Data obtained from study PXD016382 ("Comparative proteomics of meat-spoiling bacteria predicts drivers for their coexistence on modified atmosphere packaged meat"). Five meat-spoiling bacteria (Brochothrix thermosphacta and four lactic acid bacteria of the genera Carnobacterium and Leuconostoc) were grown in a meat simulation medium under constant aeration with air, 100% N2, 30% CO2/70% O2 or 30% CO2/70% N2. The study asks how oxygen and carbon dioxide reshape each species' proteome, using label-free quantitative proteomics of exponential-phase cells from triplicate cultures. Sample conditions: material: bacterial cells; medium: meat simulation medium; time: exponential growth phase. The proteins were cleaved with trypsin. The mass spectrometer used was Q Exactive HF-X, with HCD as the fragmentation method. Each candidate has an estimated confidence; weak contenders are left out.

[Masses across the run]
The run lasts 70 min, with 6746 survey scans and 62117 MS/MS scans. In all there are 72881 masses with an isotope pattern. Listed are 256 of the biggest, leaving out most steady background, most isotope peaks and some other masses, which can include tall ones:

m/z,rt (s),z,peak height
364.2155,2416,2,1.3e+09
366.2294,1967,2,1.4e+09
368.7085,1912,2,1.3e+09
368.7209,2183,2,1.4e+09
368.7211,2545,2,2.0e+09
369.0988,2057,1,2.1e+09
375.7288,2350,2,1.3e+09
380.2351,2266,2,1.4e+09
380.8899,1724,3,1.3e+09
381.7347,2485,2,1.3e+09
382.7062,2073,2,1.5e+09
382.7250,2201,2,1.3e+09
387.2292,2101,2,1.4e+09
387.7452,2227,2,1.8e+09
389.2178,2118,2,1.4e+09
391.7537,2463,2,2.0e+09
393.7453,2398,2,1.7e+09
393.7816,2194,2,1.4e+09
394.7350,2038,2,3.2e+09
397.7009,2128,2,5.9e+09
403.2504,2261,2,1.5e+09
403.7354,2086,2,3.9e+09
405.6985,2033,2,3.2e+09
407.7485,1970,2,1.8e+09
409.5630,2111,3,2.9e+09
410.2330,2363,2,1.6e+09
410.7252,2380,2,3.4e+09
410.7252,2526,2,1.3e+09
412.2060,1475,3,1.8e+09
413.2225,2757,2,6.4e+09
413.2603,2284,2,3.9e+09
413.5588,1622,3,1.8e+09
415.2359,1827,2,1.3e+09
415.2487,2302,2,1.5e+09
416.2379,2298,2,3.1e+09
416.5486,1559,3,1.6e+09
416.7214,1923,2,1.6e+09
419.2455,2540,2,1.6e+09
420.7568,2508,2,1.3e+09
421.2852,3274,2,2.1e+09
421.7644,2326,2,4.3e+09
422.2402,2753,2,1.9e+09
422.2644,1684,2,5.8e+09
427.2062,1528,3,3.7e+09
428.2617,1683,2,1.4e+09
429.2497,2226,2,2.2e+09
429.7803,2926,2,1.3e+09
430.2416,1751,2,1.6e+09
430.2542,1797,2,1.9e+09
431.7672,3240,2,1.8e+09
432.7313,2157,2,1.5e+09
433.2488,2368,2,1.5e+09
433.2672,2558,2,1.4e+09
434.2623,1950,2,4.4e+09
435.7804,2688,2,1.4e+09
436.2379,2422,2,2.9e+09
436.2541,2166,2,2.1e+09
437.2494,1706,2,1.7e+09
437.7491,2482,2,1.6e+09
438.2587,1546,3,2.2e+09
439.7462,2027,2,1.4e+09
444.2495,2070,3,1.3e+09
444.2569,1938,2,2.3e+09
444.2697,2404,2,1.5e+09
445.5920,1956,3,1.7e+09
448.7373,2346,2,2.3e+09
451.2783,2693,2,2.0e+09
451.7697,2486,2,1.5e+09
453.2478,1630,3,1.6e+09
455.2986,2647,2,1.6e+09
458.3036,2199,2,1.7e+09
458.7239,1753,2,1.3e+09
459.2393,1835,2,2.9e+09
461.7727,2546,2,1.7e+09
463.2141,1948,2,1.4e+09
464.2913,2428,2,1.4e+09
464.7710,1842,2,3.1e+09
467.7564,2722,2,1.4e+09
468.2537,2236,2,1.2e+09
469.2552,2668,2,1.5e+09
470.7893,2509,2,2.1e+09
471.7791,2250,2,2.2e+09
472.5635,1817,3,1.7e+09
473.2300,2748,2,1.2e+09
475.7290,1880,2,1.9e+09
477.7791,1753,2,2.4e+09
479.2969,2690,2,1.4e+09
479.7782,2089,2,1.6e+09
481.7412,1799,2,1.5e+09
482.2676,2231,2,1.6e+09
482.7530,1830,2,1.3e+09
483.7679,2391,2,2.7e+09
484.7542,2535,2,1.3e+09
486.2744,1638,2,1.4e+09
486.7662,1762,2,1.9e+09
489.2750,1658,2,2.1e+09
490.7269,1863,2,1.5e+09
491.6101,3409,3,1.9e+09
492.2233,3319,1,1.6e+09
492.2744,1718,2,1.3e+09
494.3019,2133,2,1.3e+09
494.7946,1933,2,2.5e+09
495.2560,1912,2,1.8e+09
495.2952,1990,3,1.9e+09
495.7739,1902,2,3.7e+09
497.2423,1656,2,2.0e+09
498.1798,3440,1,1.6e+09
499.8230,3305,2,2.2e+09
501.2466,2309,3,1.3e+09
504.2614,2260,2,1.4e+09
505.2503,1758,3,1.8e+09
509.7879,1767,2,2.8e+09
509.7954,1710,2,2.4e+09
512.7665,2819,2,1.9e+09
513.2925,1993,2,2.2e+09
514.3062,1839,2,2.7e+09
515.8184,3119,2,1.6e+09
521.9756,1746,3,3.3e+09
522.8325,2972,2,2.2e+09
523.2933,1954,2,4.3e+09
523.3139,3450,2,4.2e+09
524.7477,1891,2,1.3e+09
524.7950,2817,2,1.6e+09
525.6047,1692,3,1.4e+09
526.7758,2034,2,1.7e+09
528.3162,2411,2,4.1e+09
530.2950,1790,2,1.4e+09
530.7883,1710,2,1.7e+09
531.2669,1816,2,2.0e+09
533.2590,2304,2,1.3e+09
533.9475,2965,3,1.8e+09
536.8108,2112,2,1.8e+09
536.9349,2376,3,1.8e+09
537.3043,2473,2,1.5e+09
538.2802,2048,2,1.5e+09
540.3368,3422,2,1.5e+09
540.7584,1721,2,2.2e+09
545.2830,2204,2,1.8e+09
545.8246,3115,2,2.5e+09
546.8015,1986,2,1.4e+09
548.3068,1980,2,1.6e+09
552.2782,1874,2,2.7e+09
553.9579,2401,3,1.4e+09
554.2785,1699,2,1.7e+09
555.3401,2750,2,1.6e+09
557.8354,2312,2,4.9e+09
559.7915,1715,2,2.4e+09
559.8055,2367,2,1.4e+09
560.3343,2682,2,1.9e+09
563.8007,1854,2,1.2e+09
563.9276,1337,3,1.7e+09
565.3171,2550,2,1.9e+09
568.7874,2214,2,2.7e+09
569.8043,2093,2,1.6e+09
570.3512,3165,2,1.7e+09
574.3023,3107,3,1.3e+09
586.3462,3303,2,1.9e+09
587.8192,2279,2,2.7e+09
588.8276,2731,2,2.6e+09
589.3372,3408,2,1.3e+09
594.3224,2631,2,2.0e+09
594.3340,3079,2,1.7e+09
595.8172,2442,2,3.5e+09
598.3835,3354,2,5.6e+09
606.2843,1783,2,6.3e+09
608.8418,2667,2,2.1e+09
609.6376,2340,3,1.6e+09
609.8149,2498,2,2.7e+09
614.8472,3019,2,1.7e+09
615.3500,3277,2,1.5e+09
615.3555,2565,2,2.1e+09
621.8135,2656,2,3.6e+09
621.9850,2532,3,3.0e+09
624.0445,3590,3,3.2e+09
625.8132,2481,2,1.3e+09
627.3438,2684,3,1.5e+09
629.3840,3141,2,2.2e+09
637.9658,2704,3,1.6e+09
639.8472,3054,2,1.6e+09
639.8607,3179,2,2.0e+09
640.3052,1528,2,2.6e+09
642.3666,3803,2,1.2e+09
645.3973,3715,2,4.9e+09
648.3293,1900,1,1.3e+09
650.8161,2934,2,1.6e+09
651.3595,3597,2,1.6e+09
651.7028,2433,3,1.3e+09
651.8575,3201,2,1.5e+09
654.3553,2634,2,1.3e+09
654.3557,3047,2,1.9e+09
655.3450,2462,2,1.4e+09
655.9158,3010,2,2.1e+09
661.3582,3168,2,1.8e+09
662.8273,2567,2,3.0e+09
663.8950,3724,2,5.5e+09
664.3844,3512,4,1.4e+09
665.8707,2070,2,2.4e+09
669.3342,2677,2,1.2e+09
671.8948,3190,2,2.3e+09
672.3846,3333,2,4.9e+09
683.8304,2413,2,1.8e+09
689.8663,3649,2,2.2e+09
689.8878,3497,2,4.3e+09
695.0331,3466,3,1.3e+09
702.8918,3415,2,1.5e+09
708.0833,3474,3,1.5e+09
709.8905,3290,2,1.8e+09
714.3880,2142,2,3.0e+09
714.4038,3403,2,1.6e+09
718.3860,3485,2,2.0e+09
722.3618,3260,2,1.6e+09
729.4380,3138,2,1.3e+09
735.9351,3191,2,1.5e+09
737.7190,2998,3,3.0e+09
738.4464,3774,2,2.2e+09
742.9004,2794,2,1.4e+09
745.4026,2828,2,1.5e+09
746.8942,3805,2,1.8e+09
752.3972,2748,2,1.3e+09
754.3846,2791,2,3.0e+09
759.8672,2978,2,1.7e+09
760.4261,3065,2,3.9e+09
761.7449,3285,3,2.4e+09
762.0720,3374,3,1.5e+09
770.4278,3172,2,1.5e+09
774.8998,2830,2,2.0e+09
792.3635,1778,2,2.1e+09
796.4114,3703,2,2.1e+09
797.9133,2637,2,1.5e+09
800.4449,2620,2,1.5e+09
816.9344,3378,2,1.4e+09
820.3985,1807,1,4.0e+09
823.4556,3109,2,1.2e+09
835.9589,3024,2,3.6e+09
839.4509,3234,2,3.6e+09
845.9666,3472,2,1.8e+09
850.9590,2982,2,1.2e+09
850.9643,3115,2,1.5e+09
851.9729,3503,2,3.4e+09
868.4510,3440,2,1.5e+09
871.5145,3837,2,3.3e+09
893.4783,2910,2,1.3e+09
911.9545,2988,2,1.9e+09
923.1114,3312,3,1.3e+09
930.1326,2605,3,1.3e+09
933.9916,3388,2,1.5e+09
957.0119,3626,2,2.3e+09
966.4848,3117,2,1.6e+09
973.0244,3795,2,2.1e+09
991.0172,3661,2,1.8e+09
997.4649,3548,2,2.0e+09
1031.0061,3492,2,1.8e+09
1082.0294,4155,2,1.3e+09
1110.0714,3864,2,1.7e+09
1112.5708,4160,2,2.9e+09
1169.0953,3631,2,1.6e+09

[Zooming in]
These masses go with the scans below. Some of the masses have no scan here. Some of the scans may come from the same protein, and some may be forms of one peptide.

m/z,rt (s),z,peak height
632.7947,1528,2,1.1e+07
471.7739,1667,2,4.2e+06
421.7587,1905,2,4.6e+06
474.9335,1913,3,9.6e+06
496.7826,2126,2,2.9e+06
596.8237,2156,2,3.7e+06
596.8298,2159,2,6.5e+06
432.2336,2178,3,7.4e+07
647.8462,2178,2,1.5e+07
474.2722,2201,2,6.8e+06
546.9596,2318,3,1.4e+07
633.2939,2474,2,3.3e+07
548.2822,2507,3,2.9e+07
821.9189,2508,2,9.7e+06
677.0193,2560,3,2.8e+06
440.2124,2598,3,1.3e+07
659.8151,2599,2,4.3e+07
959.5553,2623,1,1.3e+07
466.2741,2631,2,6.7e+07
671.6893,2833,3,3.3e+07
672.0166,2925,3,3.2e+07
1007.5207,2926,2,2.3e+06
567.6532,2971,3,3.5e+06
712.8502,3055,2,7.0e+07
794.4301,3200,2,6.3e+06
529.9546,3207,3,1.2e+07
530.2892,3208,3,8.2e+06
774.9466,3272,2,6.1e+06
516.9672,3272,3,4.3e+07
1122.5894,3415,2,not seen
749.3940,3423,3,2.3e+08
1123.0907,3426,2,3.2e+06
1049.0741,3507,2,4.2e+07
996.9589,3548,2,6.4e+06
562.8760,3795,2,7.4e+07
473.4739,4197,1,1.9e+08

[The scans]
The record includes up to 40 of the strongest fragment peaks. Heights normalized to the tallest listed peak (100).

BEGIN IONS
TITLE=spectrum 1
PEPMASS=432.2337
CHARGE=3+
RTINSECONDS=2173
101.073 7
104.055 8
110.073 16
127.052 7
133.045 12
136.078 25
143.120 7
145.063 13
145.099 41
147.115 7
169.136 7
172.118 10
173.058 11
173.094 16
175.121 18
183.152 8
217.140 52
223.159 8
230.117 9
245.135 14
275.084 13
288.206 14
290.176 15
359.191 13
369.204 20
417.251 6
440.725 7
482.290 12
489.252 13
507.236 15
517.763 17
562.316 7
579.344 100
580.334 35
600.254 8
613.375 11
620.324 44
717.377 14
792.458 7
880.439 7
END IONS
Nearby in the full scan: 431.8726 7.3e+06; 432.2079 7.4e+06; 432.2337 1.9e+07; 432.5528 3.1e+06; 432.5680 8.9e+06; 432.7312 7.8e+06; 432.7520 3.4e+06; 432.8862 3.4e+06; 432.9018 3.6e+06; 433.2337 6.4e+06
Rank 1: TAGLC[+57.0215]NVPIGHR (99%)
Protein: 6-phospho-beta-glucosidase (CKN69_06960, A0A2R8A363)
Fragment annotation: 110.073 [immonium H], 133.045 [immonium C(cam)], 145.099 [a_2], 173.094 [b_2], 175.121 [y_1], 230.117 [b_3], 290.176 [y_5^2], 369.204 [y_3], 482.290 [y_4], 562.316 [y_5-17], 579.344 [y_5], 600.254 [b_6-17], 792.458 [y_7]

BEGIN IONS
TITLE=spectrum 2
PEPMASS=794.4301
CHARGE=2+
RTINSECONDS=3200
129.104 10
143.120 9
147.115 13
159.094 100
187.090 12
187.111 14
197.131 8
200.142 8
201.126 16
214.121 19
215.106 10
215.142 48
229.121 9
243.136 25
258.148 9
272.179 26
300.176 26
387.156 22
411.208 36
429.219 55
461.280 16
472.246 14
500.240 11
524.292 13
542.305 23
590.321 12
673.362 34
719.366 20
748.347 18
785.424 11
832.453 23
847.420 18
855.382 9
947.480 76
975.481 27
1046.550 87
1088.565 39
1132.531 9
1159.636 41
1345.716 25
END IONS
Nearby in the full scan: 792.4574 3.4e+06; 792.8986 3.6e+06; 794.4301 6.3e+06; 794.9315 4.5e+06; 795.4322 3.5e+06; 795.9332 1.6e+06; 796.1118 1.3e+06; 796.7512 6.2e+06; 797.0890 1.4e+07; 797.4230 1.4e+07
Rank 1: EIWLVDIEEGKEK (99%)
Protein: 6-phospho-beta-glucosidase (CKN69_06960, A0A2R8A363)
Fragment annotation: 129.104 [y_1-18], 147.115 [y_1], 159.094 [immonium W], 187.111 [int(VD-28)], 201.126 [int(DI-28)], 215.106 [int(VD)], 215.142 [a_2], 229.121 [int(DI)], 243.136 [b_2], 258.148 [y_2-18], 272.179 [int(IW-28)], 300.176 [int(IW)], 411.208 [b_3-18], 429.219 [b_3], 461.280 [y_4], 524.292 [b_4-18], 542.305 [b_4], 590.321 [y_5], 673.362 [y_11^2], 719.366 [y_6], 785.424 [parent-18^2], 832.453 [y_7], 947.480 [y_8], 1046.550 [y_9], 1159.636 [y_10], 1345.716 [y_11]

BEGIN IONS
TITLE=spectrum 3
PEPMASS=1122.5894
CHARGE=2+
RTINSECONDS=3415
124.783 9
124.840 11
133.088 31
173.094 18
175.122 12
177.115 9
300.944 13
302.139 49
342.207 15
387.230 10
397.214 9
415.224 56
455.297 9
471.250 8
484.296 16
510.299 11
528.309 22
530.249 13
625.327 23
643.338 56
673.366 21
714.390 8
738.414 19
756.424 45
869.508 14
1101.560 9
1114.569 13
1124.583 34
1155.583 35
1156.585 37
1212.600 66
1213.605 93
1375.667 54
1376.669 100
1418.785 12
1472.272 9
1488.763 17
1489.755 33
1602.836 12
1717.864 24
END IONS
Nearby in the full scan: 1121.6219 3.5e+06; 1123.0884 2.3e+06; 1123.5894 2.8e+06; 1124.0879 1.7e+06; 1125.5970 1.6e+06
Rank 1: TAELIDLIYGPQSETESHLK (99%)
Protein: 6-phospho-beta-glucosidase (CKN69_06960, A0A2R8A363)
Fragment annotation: 173.094 [b_2], 302.139 [b_3], 342.207 [int(LID)], 387.230 [a_4], 397.214 [b_4-18], 415.224 [b_4], 471.250 [int(ELID)], 484.296 [y_4], 510.299 [b_5-18], 528.309 [b_5], 625.327 [b_6-18], 643.338 [b_6], 714.390 [y_6], 738.414 [b_7-18], 756.424 [b_7], 869.508 [b_8], 1155.583 [y_10], 1156.585 [y_10 M+1], 1212.600 [y_11], 1213.605 [y_11 M+1], 1375.667 [y_12], 1488.763 [y_13]

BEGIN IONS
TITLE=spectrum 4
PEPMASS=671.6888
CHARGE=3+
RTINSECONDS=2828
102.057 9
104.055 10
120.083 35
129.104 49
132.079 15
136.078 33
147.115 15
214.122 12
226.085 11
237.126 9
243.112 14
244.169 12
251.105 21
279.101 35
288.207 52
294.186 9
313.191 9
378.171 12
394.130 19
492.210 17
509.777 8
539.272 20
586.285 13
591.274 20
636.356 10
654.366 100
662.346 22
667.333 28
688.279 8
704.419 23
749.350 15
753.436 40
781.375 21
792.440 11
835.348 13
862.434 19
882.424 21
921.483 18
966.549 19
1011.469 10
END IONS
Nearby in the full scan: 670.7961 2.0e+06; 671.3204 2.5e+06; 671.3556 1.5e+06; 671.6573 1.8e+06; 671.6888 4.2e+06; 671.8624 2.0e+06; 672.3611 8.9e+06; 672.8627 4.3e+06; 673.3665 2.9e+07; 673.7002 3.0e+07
Rank 1: IPLSHGVLGQETNGAGGMFK (90%)
Protein: 6-phospho-beta-glucosidase (CKN69_06960, A0A2R8A363)
Fragment annotation: 102.057 [immonium E], 104.055 [immonium M], 120.083 [immonium F], 129.104 [y_1-18], 147.115 [y_1], 243.112 [int(NGA)], 294.186 [y_2], 539.272 [y_5], 667.333 [y_7], 704.419 [b_7], 781.375 [y_8], 882.424 [y_9], 1011.469 [y_10]
Looks chimeric with: DYVNVVPPGDIR/2 at m/z 672.36, with 279.101 [b_2], 288.207 [y_2], 378.171 [b_3], 654.366 [y_6], 753.436 [y_7], 966.549 [y_9]

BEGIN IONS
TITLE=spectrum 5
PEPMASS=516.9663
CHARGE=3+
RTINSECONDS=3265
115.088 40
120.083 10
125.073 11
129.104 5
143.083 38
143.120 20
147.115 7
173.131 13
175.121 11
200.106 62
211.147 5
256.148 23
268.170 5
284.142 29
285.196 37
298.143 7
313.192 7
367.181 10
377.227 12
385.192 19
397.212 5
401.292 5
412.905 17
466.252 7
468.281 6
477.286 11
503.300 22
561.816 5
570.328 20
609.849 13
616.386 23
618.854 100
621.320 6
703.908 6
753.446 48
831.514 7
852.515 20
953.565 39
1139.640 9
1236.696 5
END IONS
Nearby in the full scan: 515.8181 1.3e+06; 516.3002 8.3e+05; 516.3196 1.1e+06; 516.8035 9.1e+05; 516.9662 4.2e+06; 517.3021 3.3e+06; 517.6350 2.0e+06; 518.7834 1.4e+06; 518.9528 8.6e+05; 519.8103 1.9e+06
Rank 1: AAGLPWTVHLTLNR (99%)
Protein: 6-phospho-beta-glucosidase (CKN69_06960, A0A2R8A363)
Fragment annotation: 115.088 [a_2], 125.073 [b_2-18], 143.083 [b_2], 175.121 [y_1], 200.106 [b_3], 211.147 [int(LP)], 256.148 [int(PW-28)], 268.170 [int(GLP)], 284.142 [int(PW)], 285.196 [a_4], 313.192 [b_4], 367.181 [int(PWT-18)], 377.227 [y_6^2], 385.192 [int(PWT)], 468.281 [y_8-18^2], 477.286 [y_8^2], 503.300 [y_4], 561.816 [y_9-17^2], 570.328 [y_9^2], 609.849 [y_10-18^2], 616.386 [y_5], 618.854 [y_10^2], 621.320 [int(PWTVH)], 703.908 [y_12^2], 753.446 [y_6], 852.515 [y_7], 953.565 [y_8], 1139.640 [y_9], 1236.696 [y_10]

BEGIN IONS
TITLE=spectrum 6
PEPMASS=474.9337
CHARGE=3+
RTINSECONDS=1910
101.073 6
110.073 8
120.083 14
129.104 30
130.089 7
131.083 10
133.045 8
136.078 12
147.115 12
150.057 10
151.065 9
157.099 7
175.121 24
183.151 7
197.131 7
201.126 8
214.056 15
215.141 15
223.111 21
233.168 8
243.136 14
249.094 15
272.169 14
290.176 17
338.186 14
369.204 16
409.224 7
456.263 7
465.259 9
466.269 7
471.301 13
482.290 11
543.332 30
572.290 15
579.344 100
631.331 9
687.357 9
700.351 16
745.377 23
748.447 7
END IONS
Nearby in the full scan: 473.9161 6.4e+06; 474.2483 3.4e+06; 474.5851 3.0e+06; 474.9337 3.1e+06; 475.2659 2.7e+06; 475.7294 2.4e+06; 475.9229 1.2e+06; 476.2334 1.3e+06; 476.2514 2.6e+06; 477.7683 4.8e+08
Compared with scan 1, the neutral mass is about 128.10 Da heavier. Shared peaks include that scan's y_1, y_3, y_4, y_5 and y_5^2.
Rank 1: KTAGLC[+57.0215]NVPIGHR (99%)
Protein: 6-phospho-beta-glucosidase (CKN69_06960, A0A2R8A363)
Fragment annotation: 110.073 [immonium H], 133.045 [immonium C(cam)], 175.121 [y_1], 290.176 [y_5^2], 369.204 [y_3], 465.259 [y_4-17], 471.301 [b_5], 482.290 [y_4], 579.344 [y_5], 631.331 [b_6], 745.377 [b_7]

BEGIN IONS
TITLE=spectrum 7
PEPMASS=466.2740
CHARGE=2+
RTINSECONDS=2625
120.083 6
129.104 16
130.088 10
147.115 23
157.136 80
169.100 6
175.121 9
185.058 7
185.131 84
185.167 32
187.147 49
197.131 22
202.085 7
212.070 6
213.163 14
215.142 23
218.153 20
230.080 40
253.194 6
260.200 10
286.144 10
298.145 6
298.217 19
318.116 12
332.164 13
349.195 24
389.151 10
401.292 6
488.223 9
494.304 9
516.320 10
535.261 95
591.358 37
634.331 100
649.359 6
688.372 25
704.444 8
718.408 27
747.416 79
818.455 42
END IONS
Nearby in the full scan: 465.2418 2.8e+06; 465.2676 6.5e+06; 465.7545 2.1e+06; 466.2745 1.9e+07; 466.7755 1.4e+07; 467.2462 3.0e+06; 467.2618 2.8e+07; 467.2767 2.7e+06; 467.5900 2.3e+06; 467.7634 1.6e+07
Rank 1: LAIVGEMAK (99%)
Protein: 6-phospho-beta-glucosidase (CKN69_06960, A0A2R8A363)
Fragment annotation: 129.104 [y_1-18], 130.088 [y_1-17], 147.115 [y_1], 157.136 [a_2], 185.131 [b_2], 185.167 [int(IV-28)], 213.163 [int(IV)], 218.153 [y_2], 286.144 [int(VGE)], 298.217 [b_3], 318.116 [int(GEM)], 349.195 [y_3], 535.261 [y_5], 634.331 [y_6], 747.416 [y_7], 818.455 [y_8]

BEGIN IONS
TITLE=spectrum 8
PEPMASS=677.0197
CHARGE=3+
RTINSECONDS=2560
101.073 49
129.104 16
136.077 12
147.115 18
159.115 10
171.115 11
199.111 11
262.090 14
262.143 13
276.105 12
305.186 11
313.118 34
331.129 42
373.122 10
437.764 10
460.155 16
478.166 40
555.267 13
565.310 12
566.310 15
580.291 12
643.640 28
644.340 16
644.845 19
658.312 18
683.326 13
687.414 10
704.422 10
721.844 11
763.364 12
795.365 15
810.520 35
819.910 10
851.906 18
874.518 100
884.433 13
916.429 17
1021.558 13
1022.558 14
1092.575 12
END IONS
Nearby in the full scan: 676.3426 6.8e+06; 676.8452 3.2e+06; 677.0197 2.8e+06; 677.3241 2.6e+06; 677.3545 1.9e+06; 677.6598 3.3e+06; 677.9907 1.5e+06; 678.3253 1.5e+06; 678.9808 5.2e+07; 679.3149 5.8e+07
Relative to scan 4, this peptide measures about 15.99 Da heavier. Shared peaks include that scan's b_7 and y_1. Shifted by that mass: scan 4's y_5 to 555.267, y_7 to 683.326.
Rank 1: IPLSHGVLGQETNGAGGM[+15.9949]FK (90%)
Protein: 6-phospho-beta-glucosidase (CKN69_06960, A0A2R8A363)
Fragment annotation: 101.073 [immonium Q], 129.104 [y_1-18], 147.115 [y_1], 262.090 [int(GGM[+15.9949])], 437.764 [b_9^2], 555.267 [y_5], 566.310 [b_11^2], 683.326 [y_7], 704.422 [b_7], 874.518 [b_9]

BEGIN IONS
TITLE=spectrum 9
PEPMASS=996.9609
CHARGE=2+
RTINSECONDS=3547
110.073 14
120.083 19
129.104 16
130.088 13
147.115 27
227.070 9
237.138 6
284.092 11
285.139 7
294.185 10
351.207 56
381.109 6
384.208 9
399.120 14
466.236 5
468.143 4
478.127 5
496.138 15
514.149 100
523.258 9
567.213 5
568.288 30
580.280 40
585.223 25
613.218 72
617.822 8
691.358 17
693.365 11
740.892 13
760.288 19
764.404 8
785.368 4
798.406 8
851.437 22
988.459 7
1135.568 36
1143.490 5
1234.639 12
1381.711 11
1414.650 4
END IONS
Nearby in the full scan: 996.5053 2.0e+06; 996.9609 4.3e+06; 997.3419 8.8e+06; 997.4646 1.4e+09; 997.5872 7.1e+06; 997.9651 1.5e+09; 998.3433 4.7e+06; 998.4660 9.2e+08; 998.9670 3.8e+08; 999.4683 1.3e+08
Rank 1: unassigned

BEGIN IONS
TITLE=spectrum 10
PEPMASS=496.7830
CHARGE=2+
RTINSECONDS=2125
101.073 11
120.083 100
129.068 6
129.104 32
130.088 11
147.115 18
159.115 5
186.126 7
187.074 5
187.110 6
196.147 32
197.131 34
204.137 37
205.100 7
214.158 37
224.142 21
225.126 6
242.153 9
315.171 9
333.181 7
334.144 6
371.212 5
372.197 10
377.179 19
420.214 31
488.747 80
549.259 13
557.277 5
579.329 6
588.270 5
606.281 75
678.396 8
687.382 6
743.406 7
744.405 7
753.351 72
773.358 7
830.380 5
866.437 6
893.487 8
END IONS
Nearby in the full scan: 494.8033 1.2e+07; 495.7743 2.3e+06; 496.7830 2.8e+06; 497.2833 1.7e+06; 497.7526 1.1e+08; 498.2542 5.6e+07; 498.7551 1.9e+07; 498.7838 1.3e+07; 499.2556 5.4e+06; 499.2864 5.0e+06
Rank 1: VSQVMTSIK (90%)
Protein: histidine kinase (CKN69_04490, A0A7Z8CZ80)
Fragment annotation: 101.073 [immonium Q], 129.104 [y_1-18], 130.088 [y_1-17], 147.115 [y_1], 159.115 [a_2], 187.110 [b_2], 315.171 [b_3], 579.329 [y_5], 678.396 [y_6], 893.487 [y_8]

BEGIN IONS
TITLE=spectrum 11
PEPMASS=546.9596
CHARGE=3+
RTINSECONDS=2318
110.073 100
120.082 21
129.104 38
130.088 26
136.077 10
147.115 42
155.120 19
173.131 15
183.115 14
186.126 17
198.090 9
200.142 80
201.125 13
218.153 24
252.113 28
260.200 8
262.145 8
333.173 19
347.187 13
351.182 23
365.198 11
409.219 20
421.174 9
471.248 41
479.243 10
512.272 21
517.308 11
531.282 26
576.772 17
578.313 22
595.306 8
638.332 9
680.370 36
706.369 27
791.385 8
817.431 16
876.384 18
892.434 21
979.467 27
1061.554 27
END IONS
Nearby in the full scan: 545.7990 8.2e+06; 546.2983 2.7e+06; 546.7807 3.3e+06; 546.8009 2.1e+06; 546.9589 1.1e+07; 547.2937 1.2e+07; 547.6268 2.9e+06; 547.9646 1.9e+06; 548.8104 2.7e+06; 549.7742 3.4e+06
Rank 1: NIHNVPFHYEQIK (99%)
Protein: 6-phospho-beta-glucosidase (CKN69_06960, A0A2R8A363)
Fragment annotation: 110.073 [immonium H], 120.082 [immonium F], 129.104 [y_1-18], 130.088 [y_1-17], 136.077 [immonium Y], 147.115 [y_1], 200.142 [a_2], 252.113 [int(HN)], 260.200 [y_2], 347.187 [b_3-18], 351.182 [int(HNV)], 365.198 [b_3], 409.219 [y_6^2], 421.174 [int(YEQ)], 471.248 [b_8-18^2], 479.243 [b_4], 517.308 [y_4], 531.282 [y_8^2], 578.313 [b_5], 680.370 [y_5], 706.369 [y_11^2], 817.431 [y_6], 1061.554 [y_8]

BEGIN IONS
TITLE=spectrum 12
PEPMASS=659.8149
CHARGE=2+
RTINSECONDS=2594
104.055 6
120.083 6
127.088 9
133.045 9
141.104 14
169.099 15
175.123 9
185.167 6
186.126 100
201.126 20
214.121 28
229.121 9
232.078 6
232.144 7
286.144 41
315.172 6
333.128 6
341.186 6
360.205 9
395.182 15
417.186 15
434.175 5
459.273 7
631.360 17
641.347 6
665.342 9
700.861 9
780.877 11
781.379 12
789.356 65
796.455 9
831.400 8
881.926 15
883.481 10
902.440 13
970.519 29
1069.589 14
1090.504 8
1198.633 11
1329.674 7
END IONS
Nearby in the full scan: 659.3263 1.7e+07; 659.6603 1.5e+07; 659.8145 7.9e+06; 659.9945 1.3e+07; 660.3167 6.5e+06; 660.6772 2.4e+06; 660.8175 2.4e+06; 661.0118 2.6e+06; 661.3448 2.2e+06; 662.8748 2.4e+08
Rank 1: DLGMLPC[+57.0215]GYHR (90%)
Protein: 6-phospho-beta-glucosidase (CKN69_06960, A0A2R8A363)
Fragment annotation: 104.055 [immonium M], 133.045 [immonium C(cam)], 175.123 [y_1], 201.126 [a_2], 229.121 [b_2], 286.144 [b_3], 395.182 [y_6^2], 417.186 [b_4], 789.356 [y_6], 902.440 [y_7], 1090.504 [y_9]
Looks chimeric with: NVTTC[+57.0215]AMEVSSHSLVQGR/3 at m/z 659.32, with 214.121 [b_2], 232.144 [y_2], 315.172 [b_3], 360.205 [y_3], 459.273 [y_4], 796.455 [y_7], 883.481 [y_8], 970.519 [y_9], 1069.589 [y_10], 1198.633 [y_11], 1329.674 [y_12]

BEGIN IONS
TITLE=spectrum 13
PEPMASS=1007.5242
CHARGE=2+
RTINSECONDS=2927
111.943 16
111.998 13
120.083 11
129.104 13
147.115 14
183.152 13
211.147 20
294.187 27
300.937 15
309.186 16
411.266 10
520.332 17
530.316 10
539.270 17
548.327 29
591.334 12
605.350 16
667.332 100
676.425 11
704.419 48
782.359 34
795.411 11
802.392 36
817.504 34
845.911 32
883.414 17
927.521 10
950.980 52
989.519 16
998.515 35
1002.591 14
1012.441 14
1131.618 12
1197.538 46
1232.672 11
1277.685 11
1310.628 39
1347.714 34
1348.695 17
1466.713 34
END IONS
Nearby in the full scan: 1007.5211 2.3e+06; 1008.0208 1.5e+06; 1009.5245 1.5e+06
Compared with scan 4, the neutral mass is about 0.99 Da heavier. Shared peaks include that scan's b_7, y_1, y_2, y_5 and y_7. Moved by the same mass: scan 4's y_8 to 782.359, y_9 to 883.414.
Rank 1: IPLSHGVLGQETN[+0.9840]GAGGMFK (99%)
Protein: 6-phospho-beta-glucosidase (CKN69_06960, A0A2R8A363)
Fragment annotation: 120.083 [immonium F], 129.104 [y_1-18], 147.115 [y_1], 183.152 [a_2], 211.147 [b_2], 294.187 [y_2], 411.266 [b_4], 520.332 [a_5], 530.316 [b_5-18], 539.270 [y_5], 548.327 [b_5], 591.334 [int(PLSHGV)], 605.350 [b_6], 667.332 [y_7], 676.425 [a_7], 704.419 [b_7], 782.359 [y_8], 795.411 [b_17^2], 802.392 [y_16^2], 817.504 [b_8], 845.911 [y_17^2], 883.414 [y_9], 950.980 [y_19^2], 998.515 [parent-18^2], 1002.591 [b_10], 1197.538 [y_12], 1232.672 [b_12], 1310.628 [y_13], 1347.714 [b_13], 1466.713 [y_15]

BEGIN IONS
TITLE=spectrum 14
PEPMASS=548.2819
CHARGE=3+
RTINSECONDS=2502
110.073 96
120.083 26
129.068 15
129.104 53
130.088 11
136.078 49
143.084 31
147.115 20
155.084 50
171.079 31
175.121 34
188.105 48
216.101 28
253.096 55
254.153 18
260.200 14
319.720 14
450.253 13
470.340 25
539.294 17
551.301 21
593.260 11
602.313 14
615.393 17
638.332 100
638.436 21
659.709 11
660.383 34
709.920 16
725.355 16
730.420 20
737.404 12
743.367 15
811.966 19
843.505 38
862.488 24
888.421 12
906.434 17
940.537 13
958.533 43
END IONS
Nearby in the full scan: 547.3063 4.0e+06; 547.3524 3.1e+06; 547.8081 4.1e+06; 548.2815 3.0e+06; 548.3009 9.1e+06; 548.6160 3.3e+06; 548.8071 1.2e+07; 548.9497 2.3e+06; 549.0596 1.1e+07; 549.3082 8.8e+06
Rank 1: EALKDADYVSTQFR (90%)
Protein: 6-phospho-beta-glucosidase (CKN69_06960, A0A2R8A363)
Fragment annotation: 120.083 [immonium F], 136.078 [immonium Y], 175.121 [y_1], 450.253 [y_3], 539.294 [b_5-18], 551.301 [y_4], 638.332 [y_5], 725.355 [b_7-18], 737.404 [y_6], 743.367 [b_7], 888.421 [b_8-18], 906.434 [b_8]

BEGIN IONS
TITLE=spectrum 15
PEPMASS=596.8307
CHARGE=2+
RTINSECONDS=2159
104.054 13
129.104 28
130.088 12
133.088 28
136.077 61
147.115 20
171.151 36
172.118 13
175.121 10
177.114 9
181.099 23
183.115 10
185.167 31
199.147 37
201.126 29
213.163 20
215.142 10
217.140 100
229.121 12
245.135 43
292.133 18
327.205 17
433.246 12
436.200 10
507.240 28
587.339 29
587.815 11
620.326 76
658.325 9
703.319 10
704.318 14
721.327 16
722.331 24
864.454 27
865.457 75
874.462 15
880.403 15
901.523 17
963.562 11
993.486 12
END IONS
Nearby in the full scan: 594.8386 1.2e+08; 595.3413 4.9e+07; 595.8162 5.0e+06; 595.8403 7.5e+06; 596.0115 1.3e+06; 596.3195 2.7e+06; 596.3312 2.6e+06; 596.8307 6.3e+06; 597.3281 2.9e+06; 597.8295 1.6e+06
Rank 1: YQQNLLATNK (90%)
Protein: histidine kinase (CKN69_04490, A0A7Z8CZ80)
Fragment annotation: 130.088 [y_1-17], 136.077 [immonium Y], 147.115 [y_1], 292.133 [b_2], 433.246 [y_4], 587.815 [parent-18^2], 901.523 [y_8]

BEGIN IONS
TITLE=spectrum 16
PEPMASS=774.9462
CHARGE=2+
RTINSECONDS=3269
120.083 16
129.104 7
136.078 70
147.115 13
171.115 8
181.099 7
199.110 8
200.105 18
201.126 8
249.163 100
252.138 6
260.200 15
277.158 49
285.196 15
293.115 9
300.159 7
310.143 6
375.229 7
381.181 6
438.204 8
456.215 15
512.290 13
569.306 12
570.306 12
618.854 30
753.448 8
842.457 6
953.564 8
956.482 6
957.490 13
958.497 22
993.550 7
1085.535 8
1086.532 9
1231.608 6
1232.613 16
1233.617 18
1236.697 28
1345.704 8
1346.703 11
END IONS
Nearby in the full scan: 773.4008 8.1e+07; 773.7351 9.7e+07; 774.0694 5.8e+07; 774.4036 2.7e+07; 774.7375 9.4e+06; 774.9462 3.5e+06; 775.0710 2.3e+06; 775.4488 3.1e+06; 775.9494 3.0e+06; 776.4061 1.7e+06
The same neutral mass as scan 5, in a different charge state and at about the same time. The peaks in common include that scan's b_3, y_6, y_8, y_10 and y_10^2.
Rank 1: AAGLPWTVHLTLNR (90%)
Protein: 6-phospho-beta-glucosidase (CKN69_06960, A0A2R8A363)
Fragment annotation: 200.105 [b_3], 618.854 [y_10^2], 753.448 [y_6], 953.564 [y_8], 1236.697 [y_10]
Looks chimeric with: LYEPTAGEIIFQDTEVHDIK/3 at m/z 773.40, with 147.115 [y_1], 260.200 [y_2], 277.158 [b_2], 375.229 [y_3], 512.290 [y_4], 956.482 [y_8], 1231.608 [y_10]

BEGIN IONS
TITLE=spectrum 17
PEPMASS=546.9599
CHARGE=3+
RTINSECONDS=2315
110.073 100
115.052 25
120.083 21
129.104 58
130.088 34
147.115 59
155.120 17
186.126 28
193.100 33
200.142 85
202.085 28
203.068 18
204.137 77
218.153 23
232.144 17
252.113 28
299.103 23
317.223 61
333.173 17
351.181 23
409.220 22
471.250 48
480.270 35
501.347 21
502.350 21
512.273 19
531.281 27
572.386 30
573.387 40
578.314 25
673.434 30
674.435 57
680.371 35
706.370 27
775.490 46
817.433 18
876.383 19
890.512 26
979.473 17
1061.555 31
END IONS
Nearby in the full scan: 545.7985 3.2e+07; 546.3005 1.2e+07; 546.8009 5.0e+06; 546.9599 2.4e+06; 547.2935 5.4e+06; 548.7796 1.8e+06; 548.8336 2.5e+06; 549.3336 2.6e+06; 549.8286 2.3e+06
The same precursor as scan 11 and at about the same time. Recurring here: that scan's b_5, y_1, y_5, y_6, y_6^2, y_8, y_8^2 and y_11^2.
Rank 1: NIHNVPFHYEQIK (90%)
Protein: 6-phospho-beta-glucosidase (CKN69_06960, A0A2R8A363)
Fragment annotation: 110.073 [immonium H], 120.083 [immonium F], 129.104 [y_1-18], 130.088 [y_1-17], 147.115 [y_1], 200.142 [a_2], 351.181 [int(HNV)], 409.220 [y_6^2], 471.250 [b_8-18^2], 531.281 [y_8^2], 578.314 [b_5], 680.371 [y_5], 706.370 [y_11^2], 817.433 [y_6], 1061.555 [y_8]

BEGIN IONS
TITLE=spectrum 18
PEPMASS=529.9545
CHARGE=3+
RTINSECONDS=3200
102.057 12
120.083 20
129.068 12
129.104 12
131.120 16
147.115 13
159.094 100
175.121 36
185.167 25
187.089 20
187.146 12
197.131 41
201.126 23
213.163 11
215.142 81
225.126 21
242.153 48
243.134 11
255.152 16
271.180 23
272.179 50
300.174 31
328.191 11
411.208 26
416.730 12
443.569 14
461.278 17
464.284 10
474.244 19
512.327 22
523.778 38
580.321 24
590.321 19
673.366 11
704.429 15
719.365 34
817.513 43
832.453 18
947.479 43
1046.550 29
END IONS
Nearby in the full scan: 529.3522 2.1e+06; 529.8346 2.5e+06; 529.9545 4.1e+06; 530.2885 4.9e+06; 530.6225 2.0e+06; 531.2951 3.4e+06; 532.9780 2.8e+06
The same neutral mass as scan 2, in a different charge state and at about the same time. The peaks in common include that scan's y_1, y_4, y_5, y_6, y_7, y_8, y_9 and y_11^2.
Rank 1: EIWLVDIEEGKEK (99%)
Protein: 6-phospho-beta-glucosidase (CKN69_06960, A0A2R8A363)
Fragment annotation: 102.057 [a_1], 129.104 [y_1-18], 147.115 [y_1], 159.094 [immonium W], 185.167 [int(LV-28)], 213.163 [int(LV)], 215.142 [a_2], 225.126 [b_2-18], 243.134 [b_2], 272.179 [int(IW-28)], 300.174 [int(IW)], 328.191 [int(LVD)], 411.208 [b_3-18], 416.730 [y_7^2], 461.278 [y_4], 474.244 [y_8^2], 512.327 [int(IWLV)], 523.778 [y_9^2], 580.321 [y_10^2], 590.321 [y_5], 673.366 [y_11^2], 719.365 [y_6], 832.453 [y_7], 947.479 [y_8], 1046.550 [y_9]

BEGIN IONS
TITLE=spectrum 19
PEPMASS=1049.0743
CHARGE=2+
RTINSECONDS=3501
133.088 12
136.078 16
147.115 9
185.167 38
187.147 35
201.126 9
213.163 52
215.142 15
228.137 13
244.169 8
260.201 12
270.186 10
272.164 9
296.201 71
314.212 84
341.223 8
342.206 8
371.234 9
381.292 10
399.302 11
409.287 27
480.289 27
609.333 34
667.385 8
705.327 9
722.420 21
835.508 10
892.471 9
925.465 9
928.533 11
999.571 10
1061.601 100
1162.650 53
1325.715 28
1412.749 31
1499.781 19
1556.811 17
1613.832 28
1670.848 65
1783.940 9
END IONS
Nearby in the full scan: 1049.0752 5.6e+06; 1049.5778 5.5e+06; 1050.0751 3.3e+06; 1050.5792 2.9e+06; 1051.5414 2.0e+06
Rank 1: IVTIGGGSSYTPELIEGYIK (99%)
Protein: 6-phospho-beta-glucosidase (CKN69_06960, A0A2R8A363)
Fragment annotation: 136.078 [immonium Y], 147.115 [y_1], 185.167 [a_2], 187.147 [int(TI-28)], 201.126 [int(VT)], 213.163 [b_2], 215.142 [int(TI)], 228.137 [int(IGG)], 260.201 [y_2], 272.164 [int(TIG)], 296.201 [b_3-18], 314.212 [b_3], 371.234 [int(VTIG)], 409.287 [b_4-18], 480.289 [y_4], 609.333 [y_5], 667.385 [b_8-18], 722.420 [y_6], 835.508 [y_7], 892.471 [y_17^2], 1061.601 [y_9], 1162.650 [y_10], 1325.715 [y_11], 1412.749 [y_12], 1499.781 [y_13], 1556.811 [y_14], 1613.832 [y_15], 1670.848 [y_16], 1783.940 [y_17]

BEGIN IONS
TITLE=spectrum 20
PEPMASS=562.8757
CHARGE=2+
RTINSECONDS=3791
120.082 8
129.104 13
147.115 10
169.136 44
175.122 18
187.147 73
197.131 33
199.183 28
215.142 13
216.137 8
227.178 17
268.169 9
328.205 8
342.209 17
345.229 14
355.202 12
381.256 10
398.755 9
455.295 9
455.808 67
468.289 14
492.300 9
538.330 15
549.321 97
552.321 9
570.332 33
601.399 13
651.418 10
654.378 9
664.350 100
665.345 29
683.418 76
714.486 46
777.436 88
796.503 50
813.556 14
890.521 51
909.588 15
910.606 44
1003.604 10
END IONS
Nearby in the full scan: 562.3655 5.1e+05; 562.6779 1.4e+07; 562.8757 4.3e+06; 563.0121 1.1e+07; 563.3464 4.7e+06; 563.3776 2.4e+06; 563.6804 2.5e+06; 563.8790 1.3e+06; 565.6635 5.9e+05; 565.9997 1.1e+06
Rank 1: TIPVILDIIK (99%)
Protein: 6-phospho-beta-glucosidase (CKN69_06960, A0A2R8A363)
Fragment annotation: 129.104 [y_1-18], 147.115 [y_1], 187.147 [a_2], 197.131 [b_2-18], 215.142 [b_2], 342.209 [int(ILD)], 455.295 [int(ILDI)], 455.808 [y_8^2], 538.330 [int(PVILD)], 601.399 [y_5], 651.418 [int(PVILDI)], 714.486 [y_6], 813.556 [y_7], 910.606 [y_8]
Looks chimeric with: SKSPVAIIILDGFGLR/3 at m/z 562.68, with 175.122 [y_1], 216.137 [b_2], 345.229 [y_3], 492.300 [y_4], 549.321 [y_5], 570.332 [b_6], 664.350 [y_6], 683.418 [b_7], 777.436 [y_7], 796.503 [b_8], 890.521 [y_8], 909.588 [b_9], 1003.604 [y_9]

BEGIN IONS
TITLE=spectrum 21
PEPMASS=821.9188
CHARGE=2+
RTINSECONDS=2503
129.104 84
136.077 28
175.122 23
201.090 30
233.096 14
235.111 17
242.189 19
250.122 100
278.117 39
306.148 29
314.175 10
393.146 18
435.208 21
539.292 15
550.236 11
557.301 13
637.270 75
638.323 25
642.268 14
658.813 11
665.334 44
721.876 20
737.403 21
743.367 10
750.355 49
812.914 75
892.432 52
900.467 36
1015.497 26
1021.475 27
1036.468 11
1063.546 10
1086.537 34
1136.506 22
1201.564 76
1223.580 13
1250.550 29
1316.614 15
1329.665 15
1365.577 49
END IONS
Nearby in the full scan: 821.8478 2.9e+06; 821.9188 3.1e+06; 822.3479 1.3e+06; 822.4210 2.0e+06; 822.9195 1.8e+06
The same neutral mass as scan 14, in a different charge state and at about the same time. Shared peaks include that scan's b_7, y_1 and y_6.
Rank 1: EALKDADYVSTQFR (99%)
Protein: 6-phospho-beta-glucosidase (CKN69_06960, A0A2R8A363)
Fragment annotation: 136.077 [immonium Y], 175.122 [y_1], 201.090 [b_2], 242.189 [int(LK)], 314.175 [b_3], 539.292 [b_5-18], 557.301 [b_5], 665.334 [y_11^2], 721.876 [y_12^2], 737.403 [y_6], 743.367 [b_7], 812.914 [parent-18^2], 900.467 [y_7], 1015.497 [y_8], 1086.537 [y_9], 1201.564 [y_10], 1329.665 [y_11]

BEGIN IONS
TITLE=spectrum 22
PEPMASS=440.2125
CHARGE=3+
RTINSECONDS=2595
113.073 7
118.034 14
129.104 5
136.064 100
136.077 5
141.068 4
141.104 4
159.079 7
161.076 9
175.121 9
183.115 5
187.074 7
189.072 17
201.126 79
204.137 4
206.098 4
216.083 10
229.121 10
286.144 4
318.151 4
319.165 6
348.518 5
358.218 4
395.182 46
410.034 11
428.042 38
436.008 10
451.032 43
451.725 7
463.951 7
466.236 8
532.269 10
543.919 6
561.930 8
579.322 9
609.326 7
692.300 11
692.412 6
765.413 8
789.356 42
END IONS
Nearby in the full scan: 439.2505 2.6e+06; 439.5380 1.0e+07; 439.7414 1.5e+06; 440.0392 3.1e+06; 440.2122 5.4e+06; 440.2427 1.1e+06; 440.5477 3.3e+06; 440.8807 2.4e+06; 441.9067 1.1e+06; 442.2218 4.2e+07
The same neutral mass as scan 12, at another charge and at about the same time. The peaks in common include scan 12's b_2, b_3, y_1, y_6 and y_6^2.
Rank 1: DLGMLPC[+57.0215]GYHR (99%)
Protein: 6-phospho-beta-glucosidase (CKN69_06960, A0A2R8A363)
Fragment annotation: 136.077 [immonium Y], 175.121 [y_1], 201.126 [a_2], 229.121 [b_2], 286.144 [b_3], 395.182 [y_6^2], 451.725 [y_7^2], 532.269 [y_4], 692.300 [y_5], 789.356 [y_6]

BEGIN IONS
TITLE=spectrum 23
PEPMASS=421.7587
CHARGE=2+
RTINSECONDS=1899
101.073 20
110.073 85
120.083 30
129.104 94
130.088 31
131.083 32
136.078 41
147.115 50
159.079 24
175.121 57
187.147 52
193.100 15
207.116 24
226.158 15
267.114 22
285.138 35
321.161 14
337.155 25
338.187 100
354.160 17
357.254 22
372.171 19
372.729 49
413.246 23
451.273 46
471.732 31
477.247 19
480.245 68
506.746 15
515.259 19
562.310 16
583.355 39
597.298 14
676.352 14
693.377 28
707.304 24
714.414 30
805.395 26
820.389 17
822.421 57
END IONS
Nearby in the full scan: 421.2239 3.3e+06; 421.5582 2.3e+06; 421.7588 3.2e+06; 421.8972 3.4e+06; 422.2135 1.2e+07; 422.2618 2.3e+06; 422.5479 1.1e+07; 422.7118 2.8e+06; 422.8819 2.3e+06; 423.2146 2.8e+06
Rank 1: KDELPIK (90%)
Protein: 6-phospho-beta-glucosidase (CKN69_06960, A0A2R8A363)
Fragment annotation: 130.088 [y_1-17], 147.115 [y_1], 357.254 [y_3], 413.246 [parent-17^2], 714.414 [y_6]

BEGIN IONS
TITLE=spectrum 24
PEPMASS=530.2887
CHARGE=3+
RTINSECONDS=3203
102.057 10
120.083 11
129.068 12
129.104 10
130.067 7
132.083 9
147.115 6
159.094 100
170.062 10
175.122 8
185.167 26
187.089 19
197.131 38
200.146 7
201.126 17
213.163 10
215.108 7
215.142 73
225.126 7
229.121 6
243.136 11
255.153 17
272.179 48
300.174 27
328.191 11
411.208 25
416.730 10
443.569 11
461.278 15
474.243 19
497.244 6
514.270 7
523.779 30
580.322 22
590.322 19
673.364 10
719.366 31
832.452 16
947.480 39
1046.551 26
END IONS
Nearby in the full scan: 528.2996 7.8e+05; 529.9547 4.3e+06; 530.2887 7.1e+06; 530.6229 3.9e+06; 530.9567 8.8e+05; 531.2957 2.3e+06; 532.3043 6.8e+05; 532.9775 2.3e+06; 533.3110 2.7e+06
Rank 1: EIWLVDIEEGKEK as its M+1 isotope (99%)
Protein: 6-phospho-beta-glucosidase (CKN69_06960, A0A2R8A363)
Fragment annotation: 102.057 [a_1], 129.104 [y_1-18], 147.115 [y_1], 159.094 [immonium W], 185.167 [int(LV-28)], 201.126 [int(DI-28)], 213.163 [int(LV)], 215.142 [a_2], 225.126 [b_2-18], 229.121 [int(DI)], 243.136 [b_2], 272.179 [int(IW-28)], 300.174 [int(IW)], 328.191 [int(LVD)], 411.208 [b_3-18], 416.730 [y_7^2], 461.278 [y_4], 474.243 [y_8^2], 514.270 [int(WLVD)], 523.779 [y_9^2], 580.322 [y_10^2], 590.322 [y_5], 673.364 [y_11^2], 719.366 [y_6], 832.452 [y_7], 947.480 [y_8], 1046.551 [y_9]

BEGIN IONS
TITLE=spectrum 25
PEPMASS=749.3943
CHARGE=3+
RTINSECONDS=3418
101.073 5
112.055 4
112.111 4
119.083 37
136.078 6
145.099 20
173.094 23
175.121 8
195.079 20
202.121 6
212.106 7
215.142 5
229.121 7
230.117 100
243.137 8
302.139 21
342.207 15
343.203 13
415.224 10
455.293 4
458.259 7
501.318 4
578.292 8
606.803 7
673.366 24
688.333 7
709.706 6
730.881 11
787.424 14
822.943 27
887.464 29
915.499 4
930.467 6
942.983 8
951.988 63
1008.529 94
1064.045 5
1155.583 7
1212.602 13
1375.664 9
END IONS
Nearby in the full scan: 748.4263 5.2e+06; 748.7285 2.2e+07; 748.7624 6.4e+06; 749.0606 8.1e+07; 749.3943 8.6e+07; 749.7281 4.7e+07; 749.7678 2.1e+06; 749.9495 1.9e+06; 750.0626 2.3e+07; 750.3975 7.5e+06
Rank 1: TAELIDLIYGPQSETESHLK as its M+2 isotope (90%); or TQIEEALDTLTDREENVLR as its M+1 isotope (5%)
Protein: 6-phospho-beta-glucosidase (CKN69_06960, A0A2R8A363)
Fragment annotation for the first candidate: 101.073 [immonium Q], 136.078 [immonium Y], 145.099 [a_2], 173.094 [b_2], 302.139 [b_3], 342.207 [int(LID)], 415.224 [b_4], 455.293 [int(LIDL)], 578.292 [y_10^2], 606.803 [y_11^2], 688.333 [y_12^2], 930.467 [y_8], 1155.583 [y_10], 1212.602 [y_11], 1375.664 [y_12]

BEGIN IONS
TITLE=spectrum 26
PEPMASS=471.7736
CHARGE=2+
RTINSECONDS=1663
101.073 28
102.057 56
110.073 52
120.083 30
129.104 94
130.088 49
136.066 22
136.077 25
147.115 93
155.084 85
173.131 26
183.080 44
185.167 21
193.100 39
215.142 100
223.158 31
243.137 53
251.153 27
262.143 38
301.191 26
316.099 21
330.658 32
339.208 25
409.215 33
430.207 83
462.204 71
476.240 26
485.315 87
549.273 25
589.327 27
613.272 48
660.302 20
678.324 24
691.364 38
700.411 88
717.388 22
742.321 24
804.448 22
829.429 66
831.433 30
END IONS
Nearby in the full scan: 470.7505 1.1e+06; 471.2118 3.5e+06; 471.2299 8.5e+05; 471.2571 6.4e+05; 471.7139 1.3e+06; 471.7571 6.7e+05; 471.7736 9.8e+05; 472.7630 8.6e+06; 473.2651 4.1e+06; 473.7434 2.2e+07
Rank 1: LESQPIQK (35%); or LESQPLQK (35%)
Protein: histidine kinase (CKN69_04490, A0A7Z8CZ80), if the peptide is right
Fragment annotation for the first candidate: 101.073 [immonium Q], 102.057 [immonium E], 129.104 [y_1-18], 130.088 [y_1-17], 147.115 [y_1], 215.142 [a_2], 243.137 [b_2], 339.208 [int(QPI)], 485.315 [y_4], 700.411 [y_6]
Looks chimeric with: LNQIEAEK/2 at m/z 472.76, with 476.240 [y_4], 589.327 [y_5], 717.388 [y_6], 831.433 [y_7]

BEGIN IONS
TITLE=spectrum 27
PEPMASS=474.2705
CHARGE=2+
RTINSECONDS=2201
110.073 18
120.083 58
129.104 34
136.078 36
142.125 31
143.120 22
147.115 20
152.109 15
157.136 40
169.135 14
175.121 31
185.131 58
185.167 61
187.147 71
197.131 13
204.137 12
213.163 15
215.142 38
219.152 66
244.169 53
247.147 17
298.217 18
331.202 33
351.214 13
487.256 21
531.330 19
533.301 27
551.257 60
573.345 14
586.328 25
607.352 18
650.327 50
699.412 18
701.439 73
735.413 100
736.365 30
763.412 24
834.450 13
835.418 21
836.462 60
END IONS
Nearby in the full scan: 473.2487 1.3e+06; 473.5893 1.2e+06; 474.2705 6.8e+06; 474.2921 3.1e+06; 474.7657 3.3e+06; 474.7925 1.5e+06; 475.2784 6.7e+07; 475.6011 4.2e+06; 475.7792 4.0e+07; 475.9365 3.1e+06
Against scan 7, the neutral mass is about 15.99 Da heavier. The peaks in common include that scan's b_2, b_3 and y_1. Moved by the same mass: scan 7's y_5 to 551.257, y_6 to 650.327, y_7 to 763.412, y_8 to 834.450.
Rank 1: LAIVGEM[+15.9949]AK (99%)
Protein: 6-phospho-beta-glucosidase (CKN69_06960, A0A2R8A363)
Fragment annotation: 129.104 [y_1-18], 147.115 [y_1], 157.136 [a_2], 185.131 [b_2], 298.217 [b_3], 487.256 [y_5-64], 551.257 [y_5], 586.328 [y_6-64], 650.327 [y_6], 699.412 [y_7-64], 763.412 [y_7], 834.450 [y_8]

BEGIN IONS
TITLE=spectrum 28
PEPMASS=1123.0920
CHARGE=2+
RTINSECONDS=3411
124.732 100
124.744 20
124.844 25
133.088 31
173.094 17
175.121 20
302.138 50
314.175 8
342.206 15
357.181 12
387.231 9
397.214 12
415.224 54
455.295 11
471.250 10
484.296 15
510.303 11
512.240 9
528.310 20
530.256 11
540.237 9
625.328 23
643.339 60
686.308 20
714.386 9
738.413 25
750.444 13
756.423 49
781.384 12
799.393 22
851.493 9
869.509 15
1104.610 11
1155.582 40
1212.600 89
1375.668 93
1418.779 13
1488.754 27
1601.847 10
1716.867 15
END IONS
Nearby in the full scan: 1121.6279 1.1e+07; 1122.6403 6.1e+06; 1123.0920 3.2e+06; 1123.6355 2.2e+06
Rank 1: TAELIDLIYGPQSETESHLK as its M+1 isotope (99%)
Protein: 6-phospho-beta-glucosidase (CKN69_06960, A0A2R8A363)
Fragment annotation: 173.094 [b_2], 302.138 [b_3], 314.175 [int(AEL)], 342.206 [int(LID)], 387.231 [a_4], 397.214 [b_4-18], 415.224 [b_4], 455.295 [int(LIDL)], 471.250 [int(ELID)], 484.296 [y_4], 510.303 [b_5-18], 528.310 [b_5], 625.328 [b_6-18], 643.339 [b_6], 714.386 [y_6], 738.413 [b_7-18], 756.423 [b_7], 851.493 [b_8-18], 869.509 [b_8], 1155.582 [y_10], 1212.600 [y_11], 1375.668 [y_12], 1488.754 [y_13], 1601.847 [y_14], 1716.867 [y_15]

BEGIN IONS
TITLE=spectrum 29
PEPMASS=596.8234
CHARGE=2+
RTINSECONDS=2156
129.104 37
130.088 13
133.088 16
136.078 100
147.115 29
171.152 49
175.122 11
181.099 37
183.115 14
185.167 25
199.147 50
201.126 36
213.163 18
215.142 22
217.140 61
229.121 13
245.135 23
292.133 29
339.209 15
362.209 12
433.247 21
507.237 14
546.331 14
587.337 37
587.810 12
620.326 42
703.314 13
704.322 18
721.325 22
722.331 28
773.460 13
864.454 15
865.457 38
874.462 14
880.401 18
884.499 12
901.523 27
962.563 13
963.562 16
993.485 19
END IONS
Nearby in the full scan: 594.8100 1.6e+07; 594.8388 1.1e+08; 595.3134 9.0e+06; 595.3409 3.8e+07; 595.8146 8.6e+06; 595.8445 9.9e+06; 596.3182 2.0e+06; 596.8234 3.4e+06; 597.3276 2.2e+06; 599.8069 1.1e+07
Same precursor as scan 15 and at about the same time. The peaks in common include that scan's b_2, y_1, y_4 and y_8.
Rank 1: YQQNLLATNK (90%)
Protein: histidine kinase (CKN69_04490, A0A7Z8CZ80)
Fragment annotation: 129.104 [y_1-18], 130.088 [y_1-17], 136.078 [immonium Y], 147.115 [y_1], 292.133 [b_2], 362.209 [y_3], 433.247 [y_4], 546.331 [y_5], 773.460 [y_7], 884.499 [y_8-17], 901.523 [y_8]

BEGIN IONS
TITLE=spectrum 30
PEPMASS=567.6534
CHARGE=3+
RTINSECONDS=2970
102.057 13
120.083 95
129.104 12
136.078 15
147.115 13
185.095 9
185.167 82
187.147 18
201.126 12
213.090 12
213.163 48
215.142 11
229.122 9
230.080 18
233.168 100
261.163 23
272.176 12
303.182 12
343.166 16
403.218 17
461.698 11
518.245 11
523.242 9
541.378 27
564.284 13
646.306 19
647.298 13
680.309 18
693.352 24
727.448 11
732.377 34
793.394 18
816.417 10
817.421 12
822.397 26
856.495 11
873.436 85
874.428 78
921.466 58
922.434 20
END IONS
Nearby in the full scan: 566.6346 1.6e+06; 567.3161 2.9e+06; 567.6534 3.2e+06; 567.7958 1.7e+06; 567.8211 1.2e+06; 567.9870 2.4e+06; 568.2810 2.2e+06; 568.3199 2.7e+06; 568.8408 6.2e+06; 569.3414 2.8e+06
Rank 1: TDHPLPAIEADPALIK (90%)
Protein: histidine kinase (CKN69_04490, A0A7Z8CZ80)
Fragment annotation: 102.057 [immonium E], 129.104 [y_1-18], 147.115 [y_1], 187.147 [y_3^2], 541.378 [y_5], 564.284 [b_5], 727.448 [y_7], 732.377 [b_7], 856.495 [y_8]
Looks chimeric with: FLGGIQDMPR/2 at m/z 567.30, with 261.163 [b_2], 272.176 [y_2], 403.218 [y_3], 518.245 [y_4], 646.306 [y_5], 816.417 [y_7], 873.436 [y_8]

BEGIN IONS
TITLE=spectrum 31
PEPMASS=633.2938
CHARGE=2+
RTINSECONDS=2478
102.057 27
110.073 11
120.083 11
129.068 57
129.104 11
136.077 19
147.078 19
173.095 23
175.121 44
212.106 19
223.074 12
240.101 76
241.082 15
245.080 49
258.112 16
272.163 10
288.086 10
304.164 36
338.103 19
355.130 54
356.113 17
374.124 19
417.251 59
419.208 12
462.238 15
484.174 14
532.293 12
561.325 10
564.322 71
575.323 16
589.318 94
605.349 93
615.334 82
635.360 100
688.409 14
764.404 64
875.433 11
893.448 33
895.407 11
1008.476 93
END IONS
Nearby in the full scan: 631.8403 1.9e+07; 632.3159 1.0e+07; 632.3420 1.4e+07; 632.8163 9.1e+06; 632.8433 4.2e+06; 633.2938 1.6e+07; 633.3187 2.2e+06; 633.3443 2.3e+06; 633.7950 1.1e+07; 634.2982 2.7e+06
Rank 1: EQDEEAFLER (99%)
Protein: Uncharacterized protein (CKN69_07060, A0A2R8A387)
Fragment annotation: 102.057 [a_1], 120.083 [immonium F], 175.121 [y_1], 240.101 [b_2-18], 241.082 [b_2-17], 245.080 [int(DE)], 258.112 [b_2], 304.164 [y_2], 355.130 [b_3-18], 356.113 [b_3-17], 374.124 [int(DEE)], 417.251 [y_3], 484.174 [b_4-18], 564.322 [y_4], 635.360 [y_5], 764.404 [y_6], 875.433 [y_7-18], 893.448 [y_7], 1008.476 [y_8]
Looks chimeric with: DGDYQIIGETR/2 at m/z 633.81, with 288.086 [b_3], 462.238 [y_4], 575.323 [y_5], 688.409 [y_6]

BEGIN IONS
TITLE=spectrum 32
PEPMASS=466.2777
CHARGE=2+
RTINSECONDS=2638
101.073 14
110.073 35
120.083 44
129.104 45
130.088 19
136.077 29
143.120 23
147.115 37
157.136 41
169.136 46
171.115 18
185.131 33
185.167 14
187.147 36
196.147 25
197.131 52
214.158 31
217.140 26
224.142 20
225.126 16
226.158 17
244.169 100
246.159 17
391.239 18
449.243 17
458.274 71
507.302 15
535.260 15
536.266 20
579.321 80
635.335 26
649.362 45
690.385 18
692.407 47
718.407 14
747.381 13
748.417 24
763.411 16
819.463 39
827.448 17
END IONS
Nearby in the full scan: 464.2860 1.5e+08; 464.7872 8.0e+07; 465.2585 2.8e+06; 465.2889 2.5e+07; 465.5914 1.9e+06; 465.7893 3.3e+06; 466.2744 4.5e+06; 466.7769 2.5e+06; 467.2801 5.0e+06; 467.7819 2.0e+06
Same precursor as scan 7 and at about the same time. Shared peaks include scan 7's b_2, y_1 and y_5.
Rank 1: LAIVGEMAK (90%)
Protein: 6-phospho-beta-glucosidase (CKN69_06960, A0A2R8A363)
Fragment annotation: 130.088 [y_1-17], 147.115 [y_1], 157.136 [a_2], 185.131 [b_2], 535.260 [y_5]

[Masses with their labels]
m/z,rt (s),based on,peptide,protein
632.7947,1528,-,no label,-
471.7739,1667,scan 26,LESQPIQK (only a guess),"histidine kinase (A0A7Z8CZ80), if the peptide is right"
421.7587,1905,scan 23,KDELPIK,6-phospho-beta-glucosidase (A0A2R8A363)
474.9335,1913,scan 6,KTAGLC[+57.0215]NVPIGHR,6-phospho-beta-glucosidase (A0A2R8A363)
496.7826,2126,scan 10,VSQVMTSIK,histidine kinase (A0A7Z8CZ80)
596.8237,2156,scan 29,YQQNLLATNK,histidine kinase (A0A7Z8CZ80)
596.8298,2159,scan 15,YQQNLLATNK,histidine kinase (A0A7Z8CZ80)
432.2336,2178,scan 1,TAGLC[+57.0215]NVPIGHR,6-phospho-beta-glucosidase (A0A2R8A363)
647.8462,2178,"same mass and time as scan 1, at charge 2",TAGLC[+57.0215]NVPIGHR,6-phospho-beta-glucosidase (A0A2R8A363)
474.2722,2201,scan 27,LAIVGEM[+15.9949]AK,6-phospho-beta-glucosidase (A0A2R8A363)
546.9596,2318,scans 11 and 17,NIHNVPFHYEQIK,6-phospho-beta-glucosidase (A0A2R8A363)
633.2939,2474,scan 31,EQDEEAFLER,Uncharacterized protein (A0A2R8A387)
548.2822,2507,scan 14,EALKDADYVSTQFR,6-phospho-beta-glucosidase (A0A2R8A363)
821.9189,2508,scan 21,EALKDADYVSTQFR,6-phospho-beta-glucosidase (A0A2R8A363)
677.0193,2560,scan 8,IPLSHGVLGQETNGAGGM[+15.9949]FK,6-phospho-beta-glucosidase (A0A2R8A363)
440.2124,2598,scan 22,DLGMLPC[+57.0215]GYHR,6-phospho-beta-glucosidase (A0A2R8A363)
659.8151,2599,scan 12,DLGMLPC[+57.0215]GYHR,6-phospho-beta-glucosidase (A0A2R8A363)
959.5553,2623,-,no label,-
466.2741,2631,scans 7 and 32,LAIVGEMAK,6-phospho-beta-glucosidase (A0A2R8A363)
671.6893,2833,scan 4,IPLSHGVLGQETNGAGGMFK,6-phospho-beta-glucosidase (A0A2R8A363)
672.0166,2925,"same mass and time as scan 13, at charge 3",IPLSHGVLGQETN[+0.9840]GAGGMFK,6-phospho-beta-glucosidase (A0A2R8A363)
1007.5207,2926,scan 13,IPLSHGVLGQETN[+0.9840]GAGGMFK,6-phospho-beta-glucosidase (A0A2R8A363)
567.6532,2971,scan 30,TDHPLPAIEADPALIK,histidine kinase (A0A7Z8CZ80)
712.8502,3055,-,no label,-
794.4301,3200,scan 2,EIWLVDIEEGKEK,6-phospho-beta-glucosidase (A0A2R8A363)
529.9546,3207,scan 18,EIWLVDIEEGKEK,6-phospho-beta-glucosidase (A0A2R8A363)
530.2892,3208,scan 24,EIWLVDIEEGKEK as its M+1 isotope,6-phospho-beta-glucosidase (A0A2R8A363)
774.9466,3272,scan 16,AAGLPWTVHLTLNR,6-phospho-beta-glucosidase (A0A2R8A363)
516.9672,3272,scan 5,AAGLPWTVHLTLNR,6-phospho-beta-glucosidase (A0A2R8A363)
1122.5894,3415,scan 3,TAELIDLIYGPQSETESHLK,6-phospho-beta-glucosidase (A0A2R8A363)
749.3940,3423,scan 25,TAELIDLIYGPQSETESHLK as its M+2 isotope,6-phospho-beta-glucosidase (A0A2R8A363)
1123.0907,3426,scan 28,TAELIDLIYGPQSETESHLK as its M+1 isotope,6-phospho-beta-glucosidase (A0A2R8A363)
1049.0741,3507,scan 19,IVTIGGGSSYTPELIEGYIK,6-phospho-beta-glucosidase (A0A2R8A363)
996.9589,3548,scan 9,no label,-
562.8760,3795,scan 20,TIPVILDIIK,6-phospho-beta-glucosidase (A0A2R8A363)
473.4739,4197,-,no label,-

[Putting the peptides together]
- Scans 1, 2, 3, 4, 5, 6, 7, 8, 11, 12, 13, 14, 16, 17, 18, 19, 20, 21, 22, 23, 24, 25, 27, 28 and 32: 13 peptides of 6-phospho-beta-glucosidase (CKN69_06960, A0A2R8A363). These scans cover residues 8-27, 29-57, 62-75, 77-90, 103-122, 126-135, 168-180 and 218-261 of its 464 residues.
- Scans 10, 15, 29 and 30: 3 peptides of histidine kinase (CKN69_04490, A0A7Z8CZ80). These scans cover residues 47-55, 240-249 and 348-363 of its 471 residues. Scan 26 may belong here too.